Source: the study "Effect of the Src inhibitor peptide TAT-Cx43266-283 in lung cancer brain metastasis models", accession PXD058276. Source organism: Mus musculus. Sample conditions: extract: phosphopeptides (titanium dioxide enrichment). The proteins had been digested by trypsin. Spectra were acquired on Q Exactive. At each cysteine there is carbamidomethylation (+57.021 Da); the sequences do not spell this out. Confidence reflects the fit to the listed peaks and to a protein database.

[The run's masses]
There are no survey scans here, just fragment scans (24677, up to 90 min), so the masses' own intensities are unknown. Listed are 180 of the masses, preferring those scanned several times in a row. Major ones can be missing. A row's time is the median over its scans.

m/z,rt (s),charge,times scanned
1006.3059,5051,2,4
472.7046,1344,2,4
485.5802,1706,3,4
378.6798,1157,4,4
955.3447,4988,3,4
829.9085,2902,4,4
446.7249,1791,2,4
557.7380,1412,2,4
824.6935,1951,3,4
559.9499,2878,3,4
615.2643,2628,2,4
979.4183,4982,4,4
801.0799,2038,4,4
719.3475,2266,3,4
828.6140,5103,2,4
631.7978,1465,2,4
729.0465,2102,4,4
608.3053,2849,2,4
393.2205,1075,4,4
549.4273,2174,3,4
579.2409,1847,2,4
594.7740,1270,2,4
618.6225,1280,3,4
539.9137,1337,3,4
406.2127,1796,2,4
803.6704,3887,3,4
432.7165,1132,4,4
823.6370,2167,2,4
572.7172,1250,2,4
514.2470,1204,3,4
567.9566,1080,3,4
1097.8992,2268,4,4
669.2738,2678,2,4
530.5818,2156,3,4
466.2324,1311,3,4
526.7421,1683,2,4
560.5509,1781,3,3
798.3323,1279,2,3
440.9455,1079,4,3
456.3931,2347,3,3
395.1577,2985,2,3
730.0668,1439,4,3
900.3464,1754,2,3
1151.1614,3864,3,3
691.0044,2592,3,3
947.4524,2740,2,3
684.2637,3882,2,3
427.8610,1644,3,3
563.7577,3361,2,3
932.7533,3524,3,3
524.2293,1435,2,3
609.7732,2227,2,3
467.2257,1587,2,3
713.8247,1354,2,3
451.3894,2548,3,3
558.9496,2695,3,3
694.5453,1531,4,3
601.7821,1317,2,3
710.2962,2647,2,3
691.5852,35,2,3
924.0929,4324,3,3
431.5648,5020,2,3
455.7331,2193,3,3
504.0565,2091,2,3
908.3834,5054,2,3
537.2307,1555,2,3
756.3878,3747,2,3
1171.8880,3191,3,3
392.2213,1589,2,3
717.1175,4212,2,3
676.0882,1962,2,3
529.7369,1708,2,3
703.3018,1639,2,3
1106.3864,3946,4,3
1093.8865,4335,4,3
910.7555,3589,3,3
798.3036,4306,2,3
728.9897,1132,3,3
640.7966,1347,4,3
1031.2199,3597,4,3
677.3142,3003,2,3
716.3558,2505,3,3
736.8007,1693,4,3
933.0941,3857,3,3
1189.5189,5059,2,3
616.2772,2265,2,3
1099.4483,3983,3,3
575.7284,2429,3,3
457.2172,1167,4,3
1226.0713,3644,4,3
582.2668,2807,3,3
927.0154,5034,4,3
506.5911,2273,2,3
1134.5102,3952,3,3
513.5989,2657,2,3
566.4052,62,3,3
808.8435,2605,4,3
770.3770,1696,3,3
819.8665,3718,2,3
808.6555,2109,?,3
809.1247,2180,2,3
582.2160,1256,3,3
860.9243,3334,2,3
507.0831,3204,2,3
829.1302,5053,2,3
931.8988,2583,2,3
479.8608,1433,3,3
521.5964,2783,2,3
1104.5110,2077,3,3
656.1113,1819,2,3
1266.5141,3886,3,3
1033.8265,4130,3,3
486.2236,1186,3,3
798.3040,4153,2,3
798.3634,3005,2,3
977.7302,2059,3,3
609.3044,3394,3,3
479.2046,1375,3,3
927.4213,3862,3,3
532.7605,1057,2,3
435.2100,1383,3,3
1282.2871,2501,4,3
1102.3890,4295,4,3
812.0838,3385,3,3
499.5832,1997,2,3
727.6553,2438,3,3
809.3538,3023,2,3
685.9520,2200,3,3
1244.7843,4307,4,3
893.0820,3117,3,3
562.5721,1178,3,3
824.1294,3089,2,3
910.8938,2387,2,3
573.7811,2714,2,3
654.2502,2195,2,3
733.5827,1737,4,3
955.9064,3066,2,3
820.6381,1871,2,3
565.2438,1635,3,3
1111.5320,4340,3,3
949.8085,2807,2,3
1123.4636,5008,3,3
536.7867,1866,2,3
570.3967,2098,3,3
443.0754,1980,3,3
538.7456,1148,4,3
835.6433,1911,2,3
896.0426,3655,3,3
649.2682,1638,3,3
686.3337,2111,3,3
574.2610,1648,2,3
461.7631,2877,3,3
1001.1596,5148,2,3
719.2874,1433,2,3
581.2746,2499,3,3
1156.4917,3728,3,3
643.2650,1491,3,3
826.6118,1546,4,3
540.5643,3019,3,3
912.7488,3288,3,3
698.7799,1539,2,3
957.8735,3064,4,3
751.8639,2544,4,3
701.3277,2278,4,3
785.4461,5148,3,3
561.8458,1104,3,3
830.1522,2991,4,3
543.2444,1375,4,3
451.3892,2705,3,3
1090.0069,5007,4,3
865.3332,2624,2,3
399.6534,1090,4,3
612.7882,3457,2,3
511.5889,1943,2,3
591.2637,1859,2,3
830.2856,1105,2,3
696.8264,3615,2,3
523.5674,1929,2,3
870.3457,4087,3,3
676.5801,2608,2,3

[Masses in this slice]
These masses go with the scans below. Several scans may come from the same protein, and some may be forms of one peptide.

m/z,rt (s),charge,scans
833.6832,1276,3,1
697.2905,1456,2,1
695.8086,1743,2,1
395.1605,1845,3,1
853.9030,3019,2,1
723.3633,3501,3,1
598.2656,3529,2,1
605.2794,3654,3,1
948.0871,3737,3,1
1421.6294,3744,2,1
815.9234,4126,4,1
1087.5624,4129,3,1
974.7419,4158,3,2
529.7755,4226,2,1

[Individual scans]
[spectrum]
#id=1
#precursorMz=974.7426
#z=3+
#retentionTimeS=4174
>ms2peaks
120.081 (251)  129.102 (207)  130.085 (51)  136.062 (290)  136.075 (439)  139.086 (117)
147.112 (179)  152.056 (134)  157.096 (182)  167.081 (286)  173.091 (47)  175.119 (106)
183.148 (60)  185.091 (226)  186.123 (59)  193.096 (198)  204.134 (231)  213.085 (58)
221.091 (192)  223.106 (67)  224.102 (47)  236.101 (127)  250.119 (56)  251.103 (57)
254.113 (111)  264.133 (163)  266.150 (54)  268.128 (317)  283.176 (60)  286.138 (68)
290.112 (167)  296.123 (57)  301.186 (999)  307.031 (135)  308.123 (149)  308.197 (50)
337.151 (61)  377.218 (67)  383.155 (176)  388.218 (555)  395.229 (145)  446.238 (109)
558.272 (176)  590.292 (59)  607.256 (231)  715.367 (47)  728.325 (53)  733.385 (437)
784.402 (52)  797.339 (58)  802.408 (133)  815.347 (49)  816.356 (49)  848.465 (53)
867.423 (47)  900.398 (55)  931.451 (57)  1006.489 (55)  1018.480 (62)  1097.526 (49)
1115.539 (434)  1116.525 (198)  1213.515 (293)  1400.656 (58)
Suggested sequence: GYSYFTGSSPPLS[Phospho]PSTPSES[Phospho]PTFSPGK [0.40]; or GYSYFTGSS[Phospho]PPLSPSTPSES[Phospho]PTFSPGK [0.30]; or GYSYFTGS[Phospho]SPPLSPSTPSES[Phospho]PTFSPGK [0.10]; or GYSYFT[Phospho]GSSPPLSPSTPSES[Phospho]PTFSPGK [0.05]
The fragments leave the site open.
Protein: Protein bassoon (Bsn, O88737)
Explained peaks for the leading candidate: y(1) at 147.112, y(2) at 204.134, y(3) at 301.186, y(4) at 388.218, y(7) at 733.385, y(11) at 1213.515, y(11)^2 at 607.256, b(2) at 221.091, b(3) at 308.123, y(1)-18 at 129.102, y(1)-17 at 130.085, y(2)-18 at 186.123, y(3)-18 at 283.176, y(7)-18 at 715.367, y(8)-98 at 802.408, y(9)-98 at 931.451, y(10)-98 at 1018.480, y(11)-98 at 1115.539, y(11)-98^2 at 558.272, y(14)-98 at 1400.656, b(3)-18 at 290.112, a(2) at 193.096, internal SP-28 at 157.096, internal SP-18 at 167.081, internal SP at 185.091, internal YS-28 at 223.106, internal YS at 251.103, internal PST-18 at 268.128, internal PST at 286.138, internal PPL at 308.197, internal SPPL at 395.229, immonium F at 120.081, immonium Y at 136.075

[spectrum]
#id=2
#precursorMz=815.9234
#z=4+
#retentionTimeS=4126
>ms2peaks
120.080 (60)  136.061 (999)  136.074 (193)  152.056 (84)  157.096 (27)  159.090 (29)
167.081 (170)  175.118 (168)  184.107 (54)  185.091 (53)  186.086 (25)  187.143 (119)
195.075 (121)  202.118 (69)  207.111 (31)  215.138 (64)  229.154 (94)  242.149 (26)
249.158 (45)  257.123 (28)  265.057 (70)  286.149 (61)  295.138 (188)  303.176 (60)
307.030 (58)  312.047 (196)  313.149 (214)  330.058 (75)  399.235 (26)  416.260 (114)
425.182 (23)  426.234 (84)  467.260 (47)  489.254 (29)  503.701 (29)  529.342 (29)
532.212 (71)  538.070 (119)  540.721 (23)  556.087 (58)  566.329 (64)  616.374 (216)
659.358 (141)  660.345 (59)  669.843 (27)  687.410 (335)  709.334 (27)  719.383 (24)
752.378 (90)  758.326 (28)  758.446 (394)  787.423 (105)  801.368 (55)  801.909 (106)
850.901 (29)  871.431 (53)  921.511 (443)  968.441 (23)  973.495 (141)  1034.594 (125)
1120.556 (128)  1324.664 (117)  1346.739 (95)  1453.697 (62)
Suggested sequence: TLPS[Phospho]PPPEEAHLPLAGQVPSQLYAASLLQR [0.90]
Protein: Protein bassoon (Bsn, O88737)
Explained peaks: y(1) at 175.118, y(2) at 303.176, y(3) at 416.260, y(4) at 529.342, y(5) at 616.374, y(6) at 687.410, y(7) at 758.446, y(8) at 921.511, y(9) at 1034.594, y(12) at 1346.739, b(2) at 215.138, y(2)-17 at 286.149, y(3)-17 at 399.235, a(2) at 187.143, internal LAG at 242.149, internal AGQ at 257.123, internal PSQ-18 at 295.138, internal PSQ at 313.149, internal PSQL at 426.234, internal PLAGQ at 467.260, internal PLAGQV at 566.329, immonium Y at 136.074

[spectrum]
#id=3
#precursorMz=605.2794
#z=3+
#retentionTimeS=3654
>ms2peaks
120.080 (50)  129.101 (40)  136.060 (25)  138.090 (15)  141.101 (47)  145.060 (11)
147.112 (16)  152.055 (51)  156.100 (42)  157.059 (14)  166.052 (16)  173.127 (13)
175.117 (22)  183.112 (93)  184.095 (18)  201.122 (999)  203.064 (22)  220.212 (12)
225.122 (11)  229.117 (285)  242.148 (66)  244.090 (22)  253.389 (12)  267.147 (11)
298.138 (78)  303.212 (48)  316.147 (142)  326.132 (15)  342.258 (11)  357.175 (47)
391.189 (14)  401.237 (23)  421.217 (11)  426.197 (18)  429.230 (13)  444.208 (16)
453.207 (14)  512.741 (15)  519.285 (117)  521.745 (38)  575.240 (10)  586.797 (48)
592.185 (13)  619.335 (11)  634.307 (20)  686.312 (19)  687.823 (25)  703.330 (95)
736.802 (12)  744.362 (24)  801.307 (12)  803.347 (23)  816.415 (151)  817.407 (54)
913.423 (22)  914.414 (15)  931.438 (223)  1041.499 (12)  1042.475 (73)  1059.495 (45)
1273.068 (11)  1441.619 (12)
Suggested sequence: DLLSDLQDIS[Phospho]DSERK [0.99]
Protein: Cyclin-dependent kinase 11B (Cdk11b, P24788)
Explained peaks: y(1) at 147.112, y(2) at 303.212, y(4) at 519.285, y(5) at 634.307, y(6) at 801.307, b(2) at 229.117, b(4) at 429.230, y(1)-18 at 129.101, y(6)-98 at 703.330, y(7)-98 at 816.415, y(8)-98 at 931.438, y(9)-98 at 1059.495, y(10)-98^2 at 586.797, y(12)-98^2 at 687.823, y(13)-98^2 at 744.362, a(2) at 201.122, a(4) at 401.237, internal SD at 203.064, internal LQ at 242.148, internal QD at 244.090, internal LSD-18 at 298.138, internal LSD at 316.147, internal DLQ at 357.175, internal SDLQ at 444.208

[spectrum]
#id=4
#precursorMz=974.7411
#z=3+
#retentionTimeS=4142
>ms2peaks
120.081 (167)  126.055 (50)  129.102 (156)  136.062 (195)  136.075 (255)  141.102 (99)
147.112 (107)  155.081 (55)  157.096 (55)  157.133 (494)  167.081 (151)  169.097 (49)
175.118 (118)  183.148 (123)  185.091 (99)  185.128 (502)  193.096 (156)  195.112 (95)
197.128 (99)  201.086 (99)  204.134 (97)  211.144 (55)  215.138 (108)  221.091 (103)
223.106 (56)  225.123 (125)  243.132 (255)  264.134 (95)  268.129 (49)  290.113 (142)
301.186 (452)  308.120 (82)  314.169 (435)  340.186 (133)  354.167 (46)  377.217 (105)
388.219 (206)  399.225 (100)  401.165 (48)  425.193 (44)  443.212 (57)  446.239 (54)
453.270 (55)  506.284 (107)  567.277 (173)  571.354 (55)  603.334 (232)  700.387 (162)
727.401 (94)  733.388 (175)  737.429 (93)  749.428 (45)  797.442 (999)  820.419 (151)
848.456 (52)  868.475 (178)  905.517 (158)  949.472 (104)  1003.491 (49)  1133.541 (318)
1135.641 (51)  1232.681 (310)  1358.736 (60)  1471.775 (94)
Suggested sequence: GYSYFTGSS[Phospho]PPLS[Phospho]PSTPSESPTFSPGK [0.25]; or GYSYFTGS[Phospho]SPPLS[Phospho]PSTPSESPTFSPGK [0.10]; or GYSYFTGSSPPLS[Phospho]PST[Phospho]PSESPTFSPGK [0.05]; or GYSYFTGSSPPLS[Phospho]PS[Phospho]TPSESPTFSPGK [0.05]
The fragments leave the site open.
Protein: Protein bassoon (Bsn, O88737), if the peptide is right
Explained peaks for the leading candidate: y(1) at 147.112, y(2) at 204.134, y(3) at 301.186, y(4) at 388.219, y(7) at 733.388, y(8) at 820.419, y(9) at 949.472, y(11) at 1133.541, y(11)^2 at 567.277, b(2) at 221.091, b(3) at 308.120, y(1)-18 at 129.102, b(3)-18 at 290.113, a(2) at 193.096, internal PSES at 401.165, immonium F at 120.081, immonium Y at 136.075

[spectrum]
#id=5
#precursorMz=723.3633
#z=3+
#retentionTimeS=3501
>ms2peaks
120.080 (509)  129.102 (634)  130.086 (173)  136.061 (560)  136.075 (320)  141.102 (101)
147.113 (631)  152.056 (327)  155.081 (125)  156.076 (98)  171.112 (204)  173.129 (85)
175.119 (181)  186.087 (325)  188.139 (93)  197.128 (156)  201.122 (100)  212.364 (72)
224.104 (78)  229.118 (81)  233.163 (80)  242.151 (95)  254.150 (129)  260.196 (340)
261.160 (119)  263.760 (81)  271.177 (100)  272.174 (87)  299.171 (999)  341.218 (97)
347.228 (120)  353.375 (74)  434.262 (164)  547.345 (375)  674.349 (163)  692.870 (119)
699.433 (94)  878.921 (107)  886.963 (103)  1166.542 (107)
Suggested sequence: LGQLFQGPGRDS[Phospho]AVDLSSLK [0.90]
Protein: Protein bassoon (Bsn, O88737)
Explained peaks: y(1) at 147.113, y(2) at 260.196, y(3) at 347.228, y(4) at 434.262, y(5) at 547.345, y(16)^2 at 878.921, b(2) at 171.112, b(3) at 299.171, y(1)-18 at 129.102, y(1)-17 at 130.086, a(3) at 271.177, internal GP at 155.081, internal LS-28 at 173.129, internal GQ at 186.087, internal LS at 201.122, internal DL at 229.118, internal LF-28 at 233.163, internal QL at 242.151, internal LF at 261.160, immonium F at 120.080

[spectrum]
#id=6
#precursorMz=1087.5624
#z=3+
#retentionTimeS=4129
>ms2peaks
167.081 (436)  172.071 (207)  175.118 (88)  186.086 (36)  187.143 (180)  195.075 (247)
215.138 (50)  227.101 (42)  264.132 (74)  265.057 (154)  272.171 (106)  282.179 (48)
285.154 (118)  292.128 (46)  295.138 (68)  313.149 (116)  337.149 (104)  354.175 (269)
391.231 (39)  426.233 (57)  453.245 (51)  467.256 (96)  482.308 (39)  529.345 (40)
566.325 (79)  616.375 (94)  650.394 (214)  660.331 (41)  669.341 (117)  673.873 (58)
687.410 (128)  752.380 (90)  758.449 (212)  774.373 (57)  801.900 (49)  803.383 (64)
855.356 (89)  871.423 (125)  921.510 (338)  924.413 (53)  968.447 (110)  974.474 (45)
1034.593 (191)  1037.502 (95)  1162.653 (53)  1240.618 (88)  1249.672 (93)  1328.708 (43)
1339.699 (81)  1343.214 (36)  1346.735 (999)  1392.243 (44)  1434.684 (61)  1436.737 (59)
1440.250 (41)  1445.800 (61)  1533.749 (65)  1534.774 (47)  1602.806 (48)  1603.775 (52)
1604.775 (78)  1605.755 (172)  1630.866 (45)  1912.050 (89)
Same neutral mass as scan 2, in a different charge state and at about the same time. The peaks in common include that scan's y(1), y(4), y(5), y(6), y(7), y(8), y(9) and y(12).
Suggested sequence: TLPS[Phospho]PPPEEAHLPLAGQVPSQLYAASLLQR [0.98]
Protein: Protein bassoon (Bsn, O88737)
Explained peaks: y(1) at 175.118, y(4) at 529.345, y(5) at 616.375, y(6) at 687.410, y(7) at 758.449, y(8) at 921.510, y(9) at 1034.593, y(10) at 1162.653, y(11) at 1249.672, y(12) at 1346.735, y(12)^2 at 673.873, y(13) at 1445.800, y(15) at 1630.866, y(18) at 1912.050, y(25)^2 at 1343.214, b(2) at 215.138, b(29)-18^2 at 1534.774, a(2) at 187.143, internal PLA at 282.179, internal GQV at 285.154, internal PSQ-18 at 295.138, internal PSQ at 313.149, internal PSQL at 426.233, internal PLAGQ at 467.256, internal PLAGQV at 566.325, internal PSQLYA at 660.331

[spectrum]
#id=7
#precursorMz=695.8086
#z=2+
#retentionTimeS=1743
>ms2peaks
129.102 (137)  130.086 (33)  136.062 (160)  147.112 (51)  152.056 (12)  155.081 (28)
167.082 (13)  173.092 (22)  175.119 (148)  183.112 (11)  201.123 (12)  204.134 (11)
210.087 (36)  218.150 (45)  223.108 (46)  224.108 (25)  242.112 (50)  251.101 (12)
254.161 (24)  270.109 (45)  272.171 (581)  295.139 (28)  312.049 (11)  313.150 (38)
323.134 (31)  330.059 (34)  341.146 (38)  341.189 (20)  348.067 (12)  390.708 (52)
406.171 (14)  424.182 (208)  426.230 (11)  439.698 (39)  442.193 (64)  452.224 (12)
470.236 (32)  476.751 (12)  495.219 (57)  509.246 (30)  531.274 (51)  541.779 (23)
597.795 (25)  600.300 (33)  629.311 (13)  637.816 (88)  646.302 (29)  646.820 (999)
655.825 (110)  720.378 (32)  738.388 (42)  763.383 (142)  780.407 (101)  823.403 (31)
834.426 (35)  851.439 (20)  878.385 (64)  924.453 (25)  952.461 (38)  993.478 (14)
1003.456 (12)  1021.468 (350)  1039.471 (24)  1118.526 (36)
Suggested sequence: [Gln->pyro-Glu]-QASATAPGRES[Phospho]PR [0.99]
Protein: Protein bassoon (Bsn, O88737)
Explained peaks: y(1) at 175.119, y(2) at 272.171, y(7) at 878.385, y(7)^2 at 439.698, b(3) at 270.109, b(4) at 341.146, b(5) at 442.193, b(9) at 823.403, y(2)-18 at 254.161, y(4)-98 at 470.236, y(7)-98 at 780.407, y(7)-98^2 at 390.708, y(8)-98^2 at 426.230, y(9)-98^2 at 476.751, b(4)-18 at 323.134, b(5)-18 at 424.182, b(6)-18 at 495.219, b(11)-98 at 1021.468, b(12)-98 at 1118.526, a(2) at 155.081, a(3) at 242.112, a(4) at 313.150, parent-98^2 at 646.820, internal AT at 173.092

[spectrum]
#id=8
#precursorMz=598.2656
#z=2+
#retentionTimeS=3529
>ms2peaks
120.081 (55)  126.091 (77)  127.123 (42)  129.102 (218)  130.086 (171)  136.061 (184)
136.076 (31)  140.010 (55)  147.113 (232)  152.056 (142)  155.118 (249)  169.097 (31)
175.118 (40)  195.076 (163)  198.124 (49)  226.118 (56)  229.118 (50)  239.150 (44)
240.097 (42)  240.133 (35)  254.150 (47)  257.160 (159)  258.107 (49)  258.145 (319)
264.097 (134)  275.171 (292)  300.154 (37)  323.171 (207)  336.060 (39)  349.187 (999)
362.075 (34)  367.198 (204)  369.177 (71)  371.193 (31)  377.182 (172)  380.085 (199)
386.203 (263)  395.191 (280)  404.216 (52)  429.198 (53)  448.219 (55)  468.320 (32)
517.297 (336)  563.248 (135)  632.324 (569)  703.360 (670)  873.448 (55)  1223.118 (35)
Suggested sequence: [Gln->pyro-Glu]-QT[Phospho]SLADLEQK [0.75]; or [Gln->pyro-Glu]-QTS[Phospho]LADLEQK [0.25]
The fragments leave the site open.
Protein: Protein bassoon (Bsn, O88737)
Explained peaks for the leading candidate: y(1) at 147.113, y(2) at 275.171, y(3) at 404.216, y(4) at 517.297, y(5) at 632.324, y(6) at 703.360, b(3) at 380.085, y(1)-18 at 129.102, y(1)-17 at 130.086, y(2)-18 at 257.160, y(2)-17 at 258.145, y(3)-18 at 386.203, b(2)-98 at 195.076, b(3)-18 at 362.075, b(4)-98 at 395.191, internal DL at 229.118, internal EQ-18 at 240.097, internal EQ at 258.107, internal LAD at 300.154, internal LEQ at 371.193, internal ADLE at 429.198

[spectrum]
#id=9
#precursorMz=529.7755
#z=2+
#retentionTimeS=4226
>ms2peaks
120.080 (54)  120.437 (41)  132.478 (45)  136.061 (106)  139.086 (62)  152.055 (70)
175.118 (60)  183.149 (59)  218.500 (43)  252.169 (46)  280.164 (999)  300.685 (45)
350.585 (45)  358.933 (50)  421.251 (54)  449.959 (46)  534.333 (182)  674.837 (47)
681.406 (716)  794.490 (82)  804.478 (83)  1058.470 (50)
Suggested sequence: S[Phospho]PLFIFVR [0.99]
Protein: Bcl-2-like protein 11 (Bcl2l11, O54918)
Explained peaks: y(1) at 175.118, y(3) at 421.251, y(4) at 534.333, y(5) at 681.406, y(6) at 794.490, b(3)-98 at 280.164, immonium F at 120.080

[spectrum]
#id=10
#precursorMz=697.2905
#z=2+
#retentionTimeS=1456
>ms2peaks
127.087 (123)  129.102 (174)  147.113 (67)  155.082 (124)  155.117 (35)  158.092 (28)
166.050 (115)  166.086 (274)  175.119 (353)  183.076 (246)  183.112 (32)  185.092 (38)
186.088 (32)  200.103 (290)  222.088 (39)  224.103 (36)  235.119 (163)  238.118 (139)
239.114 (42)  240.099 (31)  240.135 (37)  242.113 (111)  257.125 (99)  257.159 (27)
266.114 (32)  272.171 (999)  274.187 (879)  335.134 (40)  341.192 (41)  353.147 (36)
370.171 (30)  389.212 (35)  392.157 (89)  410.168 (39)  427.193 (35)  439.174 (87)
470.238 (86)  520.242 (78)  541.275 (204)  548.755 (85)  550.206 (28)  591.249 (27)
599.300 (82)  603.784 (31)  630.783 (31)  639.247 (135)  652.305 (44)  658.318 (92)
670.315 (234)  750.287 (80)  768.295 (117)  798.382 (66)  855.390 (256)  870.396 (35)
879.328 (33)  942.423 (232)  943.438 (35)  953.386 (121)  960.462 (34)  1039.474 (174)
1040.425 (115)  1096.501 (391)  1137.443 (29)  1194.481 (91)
Suggested sequence: AQGPSGQEAES[Phospho]PR [0.99]
Protein: Protein bassoon (Bsn, O88737)
Explained peaks: y(1) at 175.119, y(2) at 272.171, y(3) at 439.174, y(5) at 639.247, y(6) at 768.295, y(8) at 953.386, y(9) at 1040.425, y(10) at 1137.443, y(11) at 1194.481, b(2) at 200.103, b(3) at 257.125, y(1)-17 at 158.092, y(3)-98 at 341.192, y(4)-98 at 470.238, y(4)-18 at 550.206, y(5)-98 at 541.275, y(6)-98 at 670.315, y(6)-18 at 750.287, y(7)-98 at 798.382, y(7)-17 at 879.328, y(8)-98 at 855.390, y(9)-98 at 942.423, y(10)-98 at 1039.474, y(10)-98^2 at 520.242, y(11)-98 at 1096.501, y(11)-98^2 at 548.755, b(2)-17 at 183.076, b(3)-18 at 239.114, b(3)-17 at 240.099, internal GP-28 at 127.087, internal GP at 155.082, internal PS at 185.092, internal QG at 186.088, internal GPS-18 at 224.103, internal GPS at 242.113, internal QGPS at 370.171

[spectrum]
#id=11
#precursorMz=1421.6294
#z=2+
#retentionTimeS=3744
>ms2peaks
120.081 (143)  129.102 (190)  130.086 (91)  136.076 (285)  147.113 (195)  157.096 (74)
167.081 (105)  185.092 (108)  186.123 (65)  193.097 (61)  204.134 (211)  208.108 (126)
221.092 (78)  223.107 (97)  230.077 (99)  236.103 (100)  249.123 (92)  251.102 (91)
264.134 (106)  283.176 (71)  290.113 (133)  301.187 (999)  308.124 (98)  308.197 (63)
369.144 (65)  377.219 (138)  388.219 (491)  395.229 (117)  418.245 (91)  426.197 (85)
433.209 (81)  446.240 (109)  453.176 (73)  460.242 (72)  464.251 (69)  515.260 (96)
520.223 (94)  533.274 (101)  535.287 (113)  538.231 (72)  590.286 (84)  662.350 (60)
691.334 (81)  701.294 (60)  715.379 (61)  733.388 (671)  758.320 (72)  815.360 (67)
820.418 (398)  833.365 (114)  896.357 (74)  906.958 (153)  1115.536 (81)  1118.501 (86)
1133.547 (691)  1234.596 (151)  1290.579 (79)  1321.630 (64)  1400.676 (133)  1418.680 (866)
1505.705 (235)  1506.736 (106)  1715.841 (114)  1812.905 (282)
Suggested sequence: GYSYFTGSS[Phospho]PPLSPSTPSESPTFSPGK [0.70]; or GYSYFTGS[Phospho]SPPLSPSTPSESPTFSPGK [0.20]; or GYSYFT[Phospho]GSSPPLSPSTPSESPTFSPGK [0.10]
The fragments leave the site open.
Protein: Protein bassoon (Bsn, O88737)
Explained peaks for the leading candidate: y(1) at 147.113, y(2) at 204.134, y(3) at 301.187, y(4) at 388.219, y(5) at 535.287, y(7) at 733.388, y(8) at 820.418, y(11) at 1133.547, y(12) at 1234.596, y(13) at 1321.630, y(14) at 1418.680, y(15) at 1505.705, y(17) at 1715.841, y(18) at 1812.905, y(18)^2 at 906.958, b(2) at 221.092, b(3) at 308.124, y(1)-18 at 129.102, y(1)-17 at 130.086, y(2)-18 at 186.123, y(3)-18 at 283.176, y(7)-18 at 715.379, y(11)-18 at 1115.536, y(14)-18 at 1400.676, b(3)-18 at 290.113, b(4)-18 at 453.176, b(6)-18 at 701.294, b(7)-18 at 758.320, a(2) at 193.097, internal SP-28 at 157.096, internal SP-18 at 167.081, internal SP at 185.092, internal YS-28 at 223.107, internal FT at 249.123, internal YS at 251.102, internal PPL at 308.197, internal PPLS at 395.229, internal SPTF at 433.209, immonium F at 120.081, immonium Y at 136.076

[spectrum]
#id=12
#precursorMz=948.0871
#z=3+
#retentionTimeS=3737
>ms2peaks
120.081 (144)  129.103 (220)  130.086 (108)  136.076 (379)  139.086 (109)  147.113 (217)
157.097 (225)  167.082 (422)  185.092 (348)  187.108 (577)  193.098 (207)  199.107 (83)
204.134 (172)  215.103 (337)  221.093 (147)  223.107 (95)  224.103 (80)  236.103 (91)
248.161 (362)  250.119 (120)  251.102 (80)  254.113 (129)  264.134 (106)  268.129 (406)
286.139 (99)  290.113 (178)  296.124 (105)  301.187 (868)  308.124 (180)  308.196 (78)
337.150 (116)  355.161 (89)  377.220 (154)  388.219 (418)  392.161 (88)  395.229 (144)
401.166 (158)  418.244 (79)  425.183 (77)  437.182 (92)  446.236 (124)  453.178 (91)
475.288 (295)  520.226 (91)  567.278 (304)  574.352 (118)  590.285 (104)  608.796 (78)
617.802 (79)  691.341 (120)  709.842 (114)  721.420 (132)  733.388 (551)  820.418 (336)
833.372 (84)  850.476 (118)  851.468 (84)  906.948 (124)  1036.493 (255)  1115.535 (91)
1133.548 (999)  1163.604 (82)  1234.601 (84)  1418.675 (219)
Suggested sequence: GYSYFTGSS[Phospho]PPLSPSTPSESPTFSPGK [0.60]; or GYSYFTGS[Phospho]SPPLSPSTPSESPTFSPGK [0.15]; or GYSYFT[Phospho]GSSPPLSPSTPSESPTFSPGK [0.10]; or GYSYFTGSSPPLS[Phospho]PSTPSESPTFSPGK [0.05]
The fragments leave the site open.
Protein: Protein bassoon (Bsn, O88737)
Explained peaks for the leading candidate: y(1) at 147.113, y(2) at 204.134, y(3) at 301.187, y(4) at 388.219, y(7) at 733.388, y(8) at 820.418, y(10) at 1036.493, y(11) at 1133.548, y(11)^2 at 567.278, y(12) at 1234.601, y(12)^2 at 617.802, y(14) at 1418.675, y(14)^2 at 709.842, y(18)^2 at 906.948, b(2) at 221.093, b(3) at 308.124, y(1)-18 at 129.103, y(1)-17 at 130.086, y(2)-17 at 187.108, y(11)-18 at 1115.535, y(12)-18^2 at 608.796, b(3)-18 at 290.113, b(4)-18 at 453.178, a(2) at 193.098, internal SP-28 at 157.097, internal SP-18 at 167.082, internal SP at 185.092, internal TP at 199.107, internal YS-28 at 223.107, internal YS at 251.102, internal PST-18 at 268.129, internal PST at 286.139, internal PPL at 308.196, internal PPLS at 395.229, internal PSES at 401.166, immonium F at 120.081, immonium Y at 136.076

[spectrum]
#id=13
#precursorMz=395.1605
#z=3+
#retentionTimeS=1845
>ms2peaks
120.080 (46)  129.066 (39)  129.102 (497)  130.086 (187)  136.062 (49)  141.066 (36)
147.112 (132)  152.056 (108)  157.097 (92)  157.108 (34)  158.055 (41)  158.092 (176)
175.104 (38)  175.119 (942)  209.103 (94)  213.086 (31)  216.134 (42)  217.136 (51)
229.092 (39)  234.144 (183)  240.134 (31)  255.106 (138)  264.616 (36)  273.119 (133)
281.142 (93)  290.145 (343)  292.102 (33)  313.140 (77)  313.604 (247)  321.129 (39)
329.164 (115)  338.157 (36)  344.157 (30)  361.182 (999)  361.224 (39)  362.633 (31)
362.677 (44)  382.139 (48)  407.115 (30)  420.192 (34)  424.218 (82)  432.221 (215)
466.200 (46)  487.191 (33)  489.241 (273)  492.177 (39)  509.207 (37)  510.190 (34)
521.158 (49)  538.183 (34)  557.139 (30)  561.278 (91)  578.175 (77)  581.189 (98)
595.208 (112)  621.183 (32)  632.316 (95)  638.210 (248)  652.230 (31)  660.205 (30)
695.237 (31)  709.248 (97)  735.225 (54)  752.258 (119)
Suggested sequence: no reliable match

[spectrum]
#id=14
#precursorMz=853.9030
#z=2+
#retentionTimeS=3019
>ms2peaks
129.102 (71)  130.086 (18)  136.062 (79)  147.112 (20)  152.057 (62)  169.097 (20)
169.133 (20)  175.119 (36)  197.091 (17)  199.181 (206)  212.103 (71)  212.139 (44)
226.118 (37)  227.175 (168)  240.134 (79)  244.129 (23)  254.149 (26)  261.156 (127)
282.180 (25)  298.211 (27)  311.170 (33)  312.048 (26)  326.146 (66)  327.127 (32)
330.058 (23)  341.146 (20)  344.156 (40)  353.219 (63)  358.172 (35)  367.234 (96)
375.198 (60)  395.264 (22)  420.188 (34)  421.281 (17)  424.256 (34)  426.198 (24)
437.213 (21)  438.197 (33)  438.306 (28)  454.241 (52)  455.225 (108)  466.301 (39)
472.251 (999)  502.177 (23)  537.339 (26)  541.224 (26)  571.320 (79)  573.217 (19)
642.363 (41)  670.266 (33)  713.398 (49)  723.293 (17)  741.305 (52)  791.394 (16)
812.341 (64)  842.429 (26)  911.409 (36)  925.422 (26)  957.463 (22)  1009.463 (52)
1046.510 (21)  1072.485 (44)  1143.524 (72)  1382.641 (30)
Suggested sequence: LIAS[Phospho]VADDEAAVPNNK [0.99]
Protein: L-lactate dehydrogenase B chain (Ldhb, P16125)
Explained peaks: y(1) at 147.112, y(2) at 261.156, y(3) at 375.198, y(4) at 472.251, y(5) at 571.320, y(6) at 642.363, y(7) at 713.398, y(8) at 842.429, y(9) at 957.463, y(10) at 1072.485, y(11) at 1143.524, b(2) at 227.175, b(3) at 298.211, y(1)-18 at 129.102, y(1)-17 at 130.086, y(2)-17 at 244.129, y(3)-17 at 358.172, y(4)-18 at 454.241, y(4)-17 at 455.225, y(14)-98 at 1382.641, b(4)-98 at 367.234, b(5)-98 at 466.301, b(6)-98 at 537.339, a(2) at 199.181, internal PN at 212.103, internal VPN at 311.170, internal PNN at 326.146

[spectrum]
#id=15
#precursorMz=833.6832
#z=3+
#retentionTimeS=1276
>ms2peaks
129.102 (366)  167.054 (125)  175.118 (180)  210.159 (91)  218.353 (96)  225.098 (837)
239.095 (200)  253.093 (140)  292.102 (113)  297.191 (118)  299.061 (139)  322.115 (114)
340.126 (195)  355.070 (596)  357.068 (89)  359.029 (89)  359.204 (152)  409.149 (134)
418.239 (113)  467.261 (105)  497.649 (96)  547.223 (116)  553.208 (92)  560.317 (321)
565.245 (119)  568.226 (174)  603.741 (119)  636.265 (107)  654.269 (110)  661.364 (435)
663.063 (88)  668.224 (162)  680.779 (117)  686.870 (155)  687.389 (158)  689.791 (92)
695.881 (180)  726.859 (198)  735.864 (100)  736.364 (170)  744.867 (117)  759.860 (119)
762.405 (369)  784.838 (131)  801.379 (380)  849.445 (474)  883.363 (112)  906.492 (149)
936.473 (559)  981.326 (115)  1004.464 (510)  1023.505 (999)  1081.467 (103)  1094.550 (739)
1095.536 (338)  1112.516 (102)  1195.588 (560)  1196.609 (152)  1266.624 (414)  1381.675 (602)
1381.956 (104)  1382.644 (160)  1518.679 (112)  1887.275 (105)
Suggested sequence: HSDSGS[Phospho]DSKHDATASSSTTAAATAR [0.40]; or HSDS[Phospho]GSDSKHDATASSSTTAAATAR [0.40]; or HSDSGSDS[Phospho]KHDATASSSTTAAATAR [0.20]
The fragments leave the site open.
Protein: Protein bassoon (Bsn, O88737)
Explained peaks for the leading candidate: y(1) at 175.118, y(4) at 418.239, y(6) at 560.317, y(7) at 661.364, y(8) at 762.405, y(9) at 849.445, y(10) at 936.473, y(11) at 1023.505, y(12) at 1094.550, y(13) at 1195.588, y(14) at 1266.624, y(15) at 1381.675, y(16)^2 at 759.860, b(2) at 225.098, b(3) at 340.126, b(9) at 981.326, b(3)-18 at 322.115, b(4)-18 at 409.149, b(6)-98 at 553.208, b(7)-98 at 668.224, b(9)-98 at 883.363, b(11)-98^2 at 568.226, b(12)-98^2 at 603.741, b(13)-98^2 at 654.269, b(14)-98^2 at 689.791, internal HD at 253.093

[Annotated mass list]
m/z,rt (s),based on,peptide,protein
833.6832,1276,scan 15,HSDSGS[Phospho]DSKHDATASSSTTAAATAR (site uncertain),Bsn
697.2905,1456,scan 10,AQGPSGQEAES[Phospho]PR,Bsn
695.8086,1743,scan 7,[Gln->pyro-Glu]-QASATAPGRES[Phospho]PR,Bsn
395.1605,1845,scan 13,unlabelled,-
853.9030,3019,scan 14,LIAS[Phospho]VADDEAAVPNNK,Ldhb
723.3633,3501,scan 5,LGQLFQGPGRDS[Phospho]AVDLSSLK,Bsn
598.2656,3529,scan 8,[Gln->pyro-Glu]-QT[Phospho]SLADLEQK (site uncertain),Bsn
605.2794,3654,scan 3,DLLSDLQDIS[Phospho]DSERK,Cdk11b
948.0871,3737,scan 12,GYSYFTGSS[Phospho]PPLSPSTPSESPTFSPGK (site uncertain),Bsn
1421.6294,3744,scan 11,GYSYFTGSS[Phospho]PPLSPSTPSESPTFSPGK (site uncertain),Bsn
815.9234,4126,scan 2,TLPS[Phospho]PPPEEAHLPLAGQVPSQLYAASLLQR,Bsn
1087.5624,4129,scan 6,TLPS[Phospho]PPPEEAHLPLAGQVPSQLYAASLLQR,Bsn
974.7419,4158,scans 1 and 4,GYSYFTGSSPPLS[Phospho]PSTPSES[Phospho]PTFSPGK (site uncertain),Bsn
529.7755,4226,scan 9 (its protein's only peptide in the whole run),S[Phospho]PLFIFVR,Bcl2l11 (rests on one peptide)

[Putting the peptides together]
- Scans 1, 2, 5, 6, 7, 8, 10, 11, 12 and 15: 7 peptides of Protein bassoon (Bsn, O88737). These scans cover residues 95-107, 111-123, 1474-1500, 2006-2025, 2644-2668, 2905-2934 and 3156-3165 of its 3942 residues. Scan 4 may belong here too.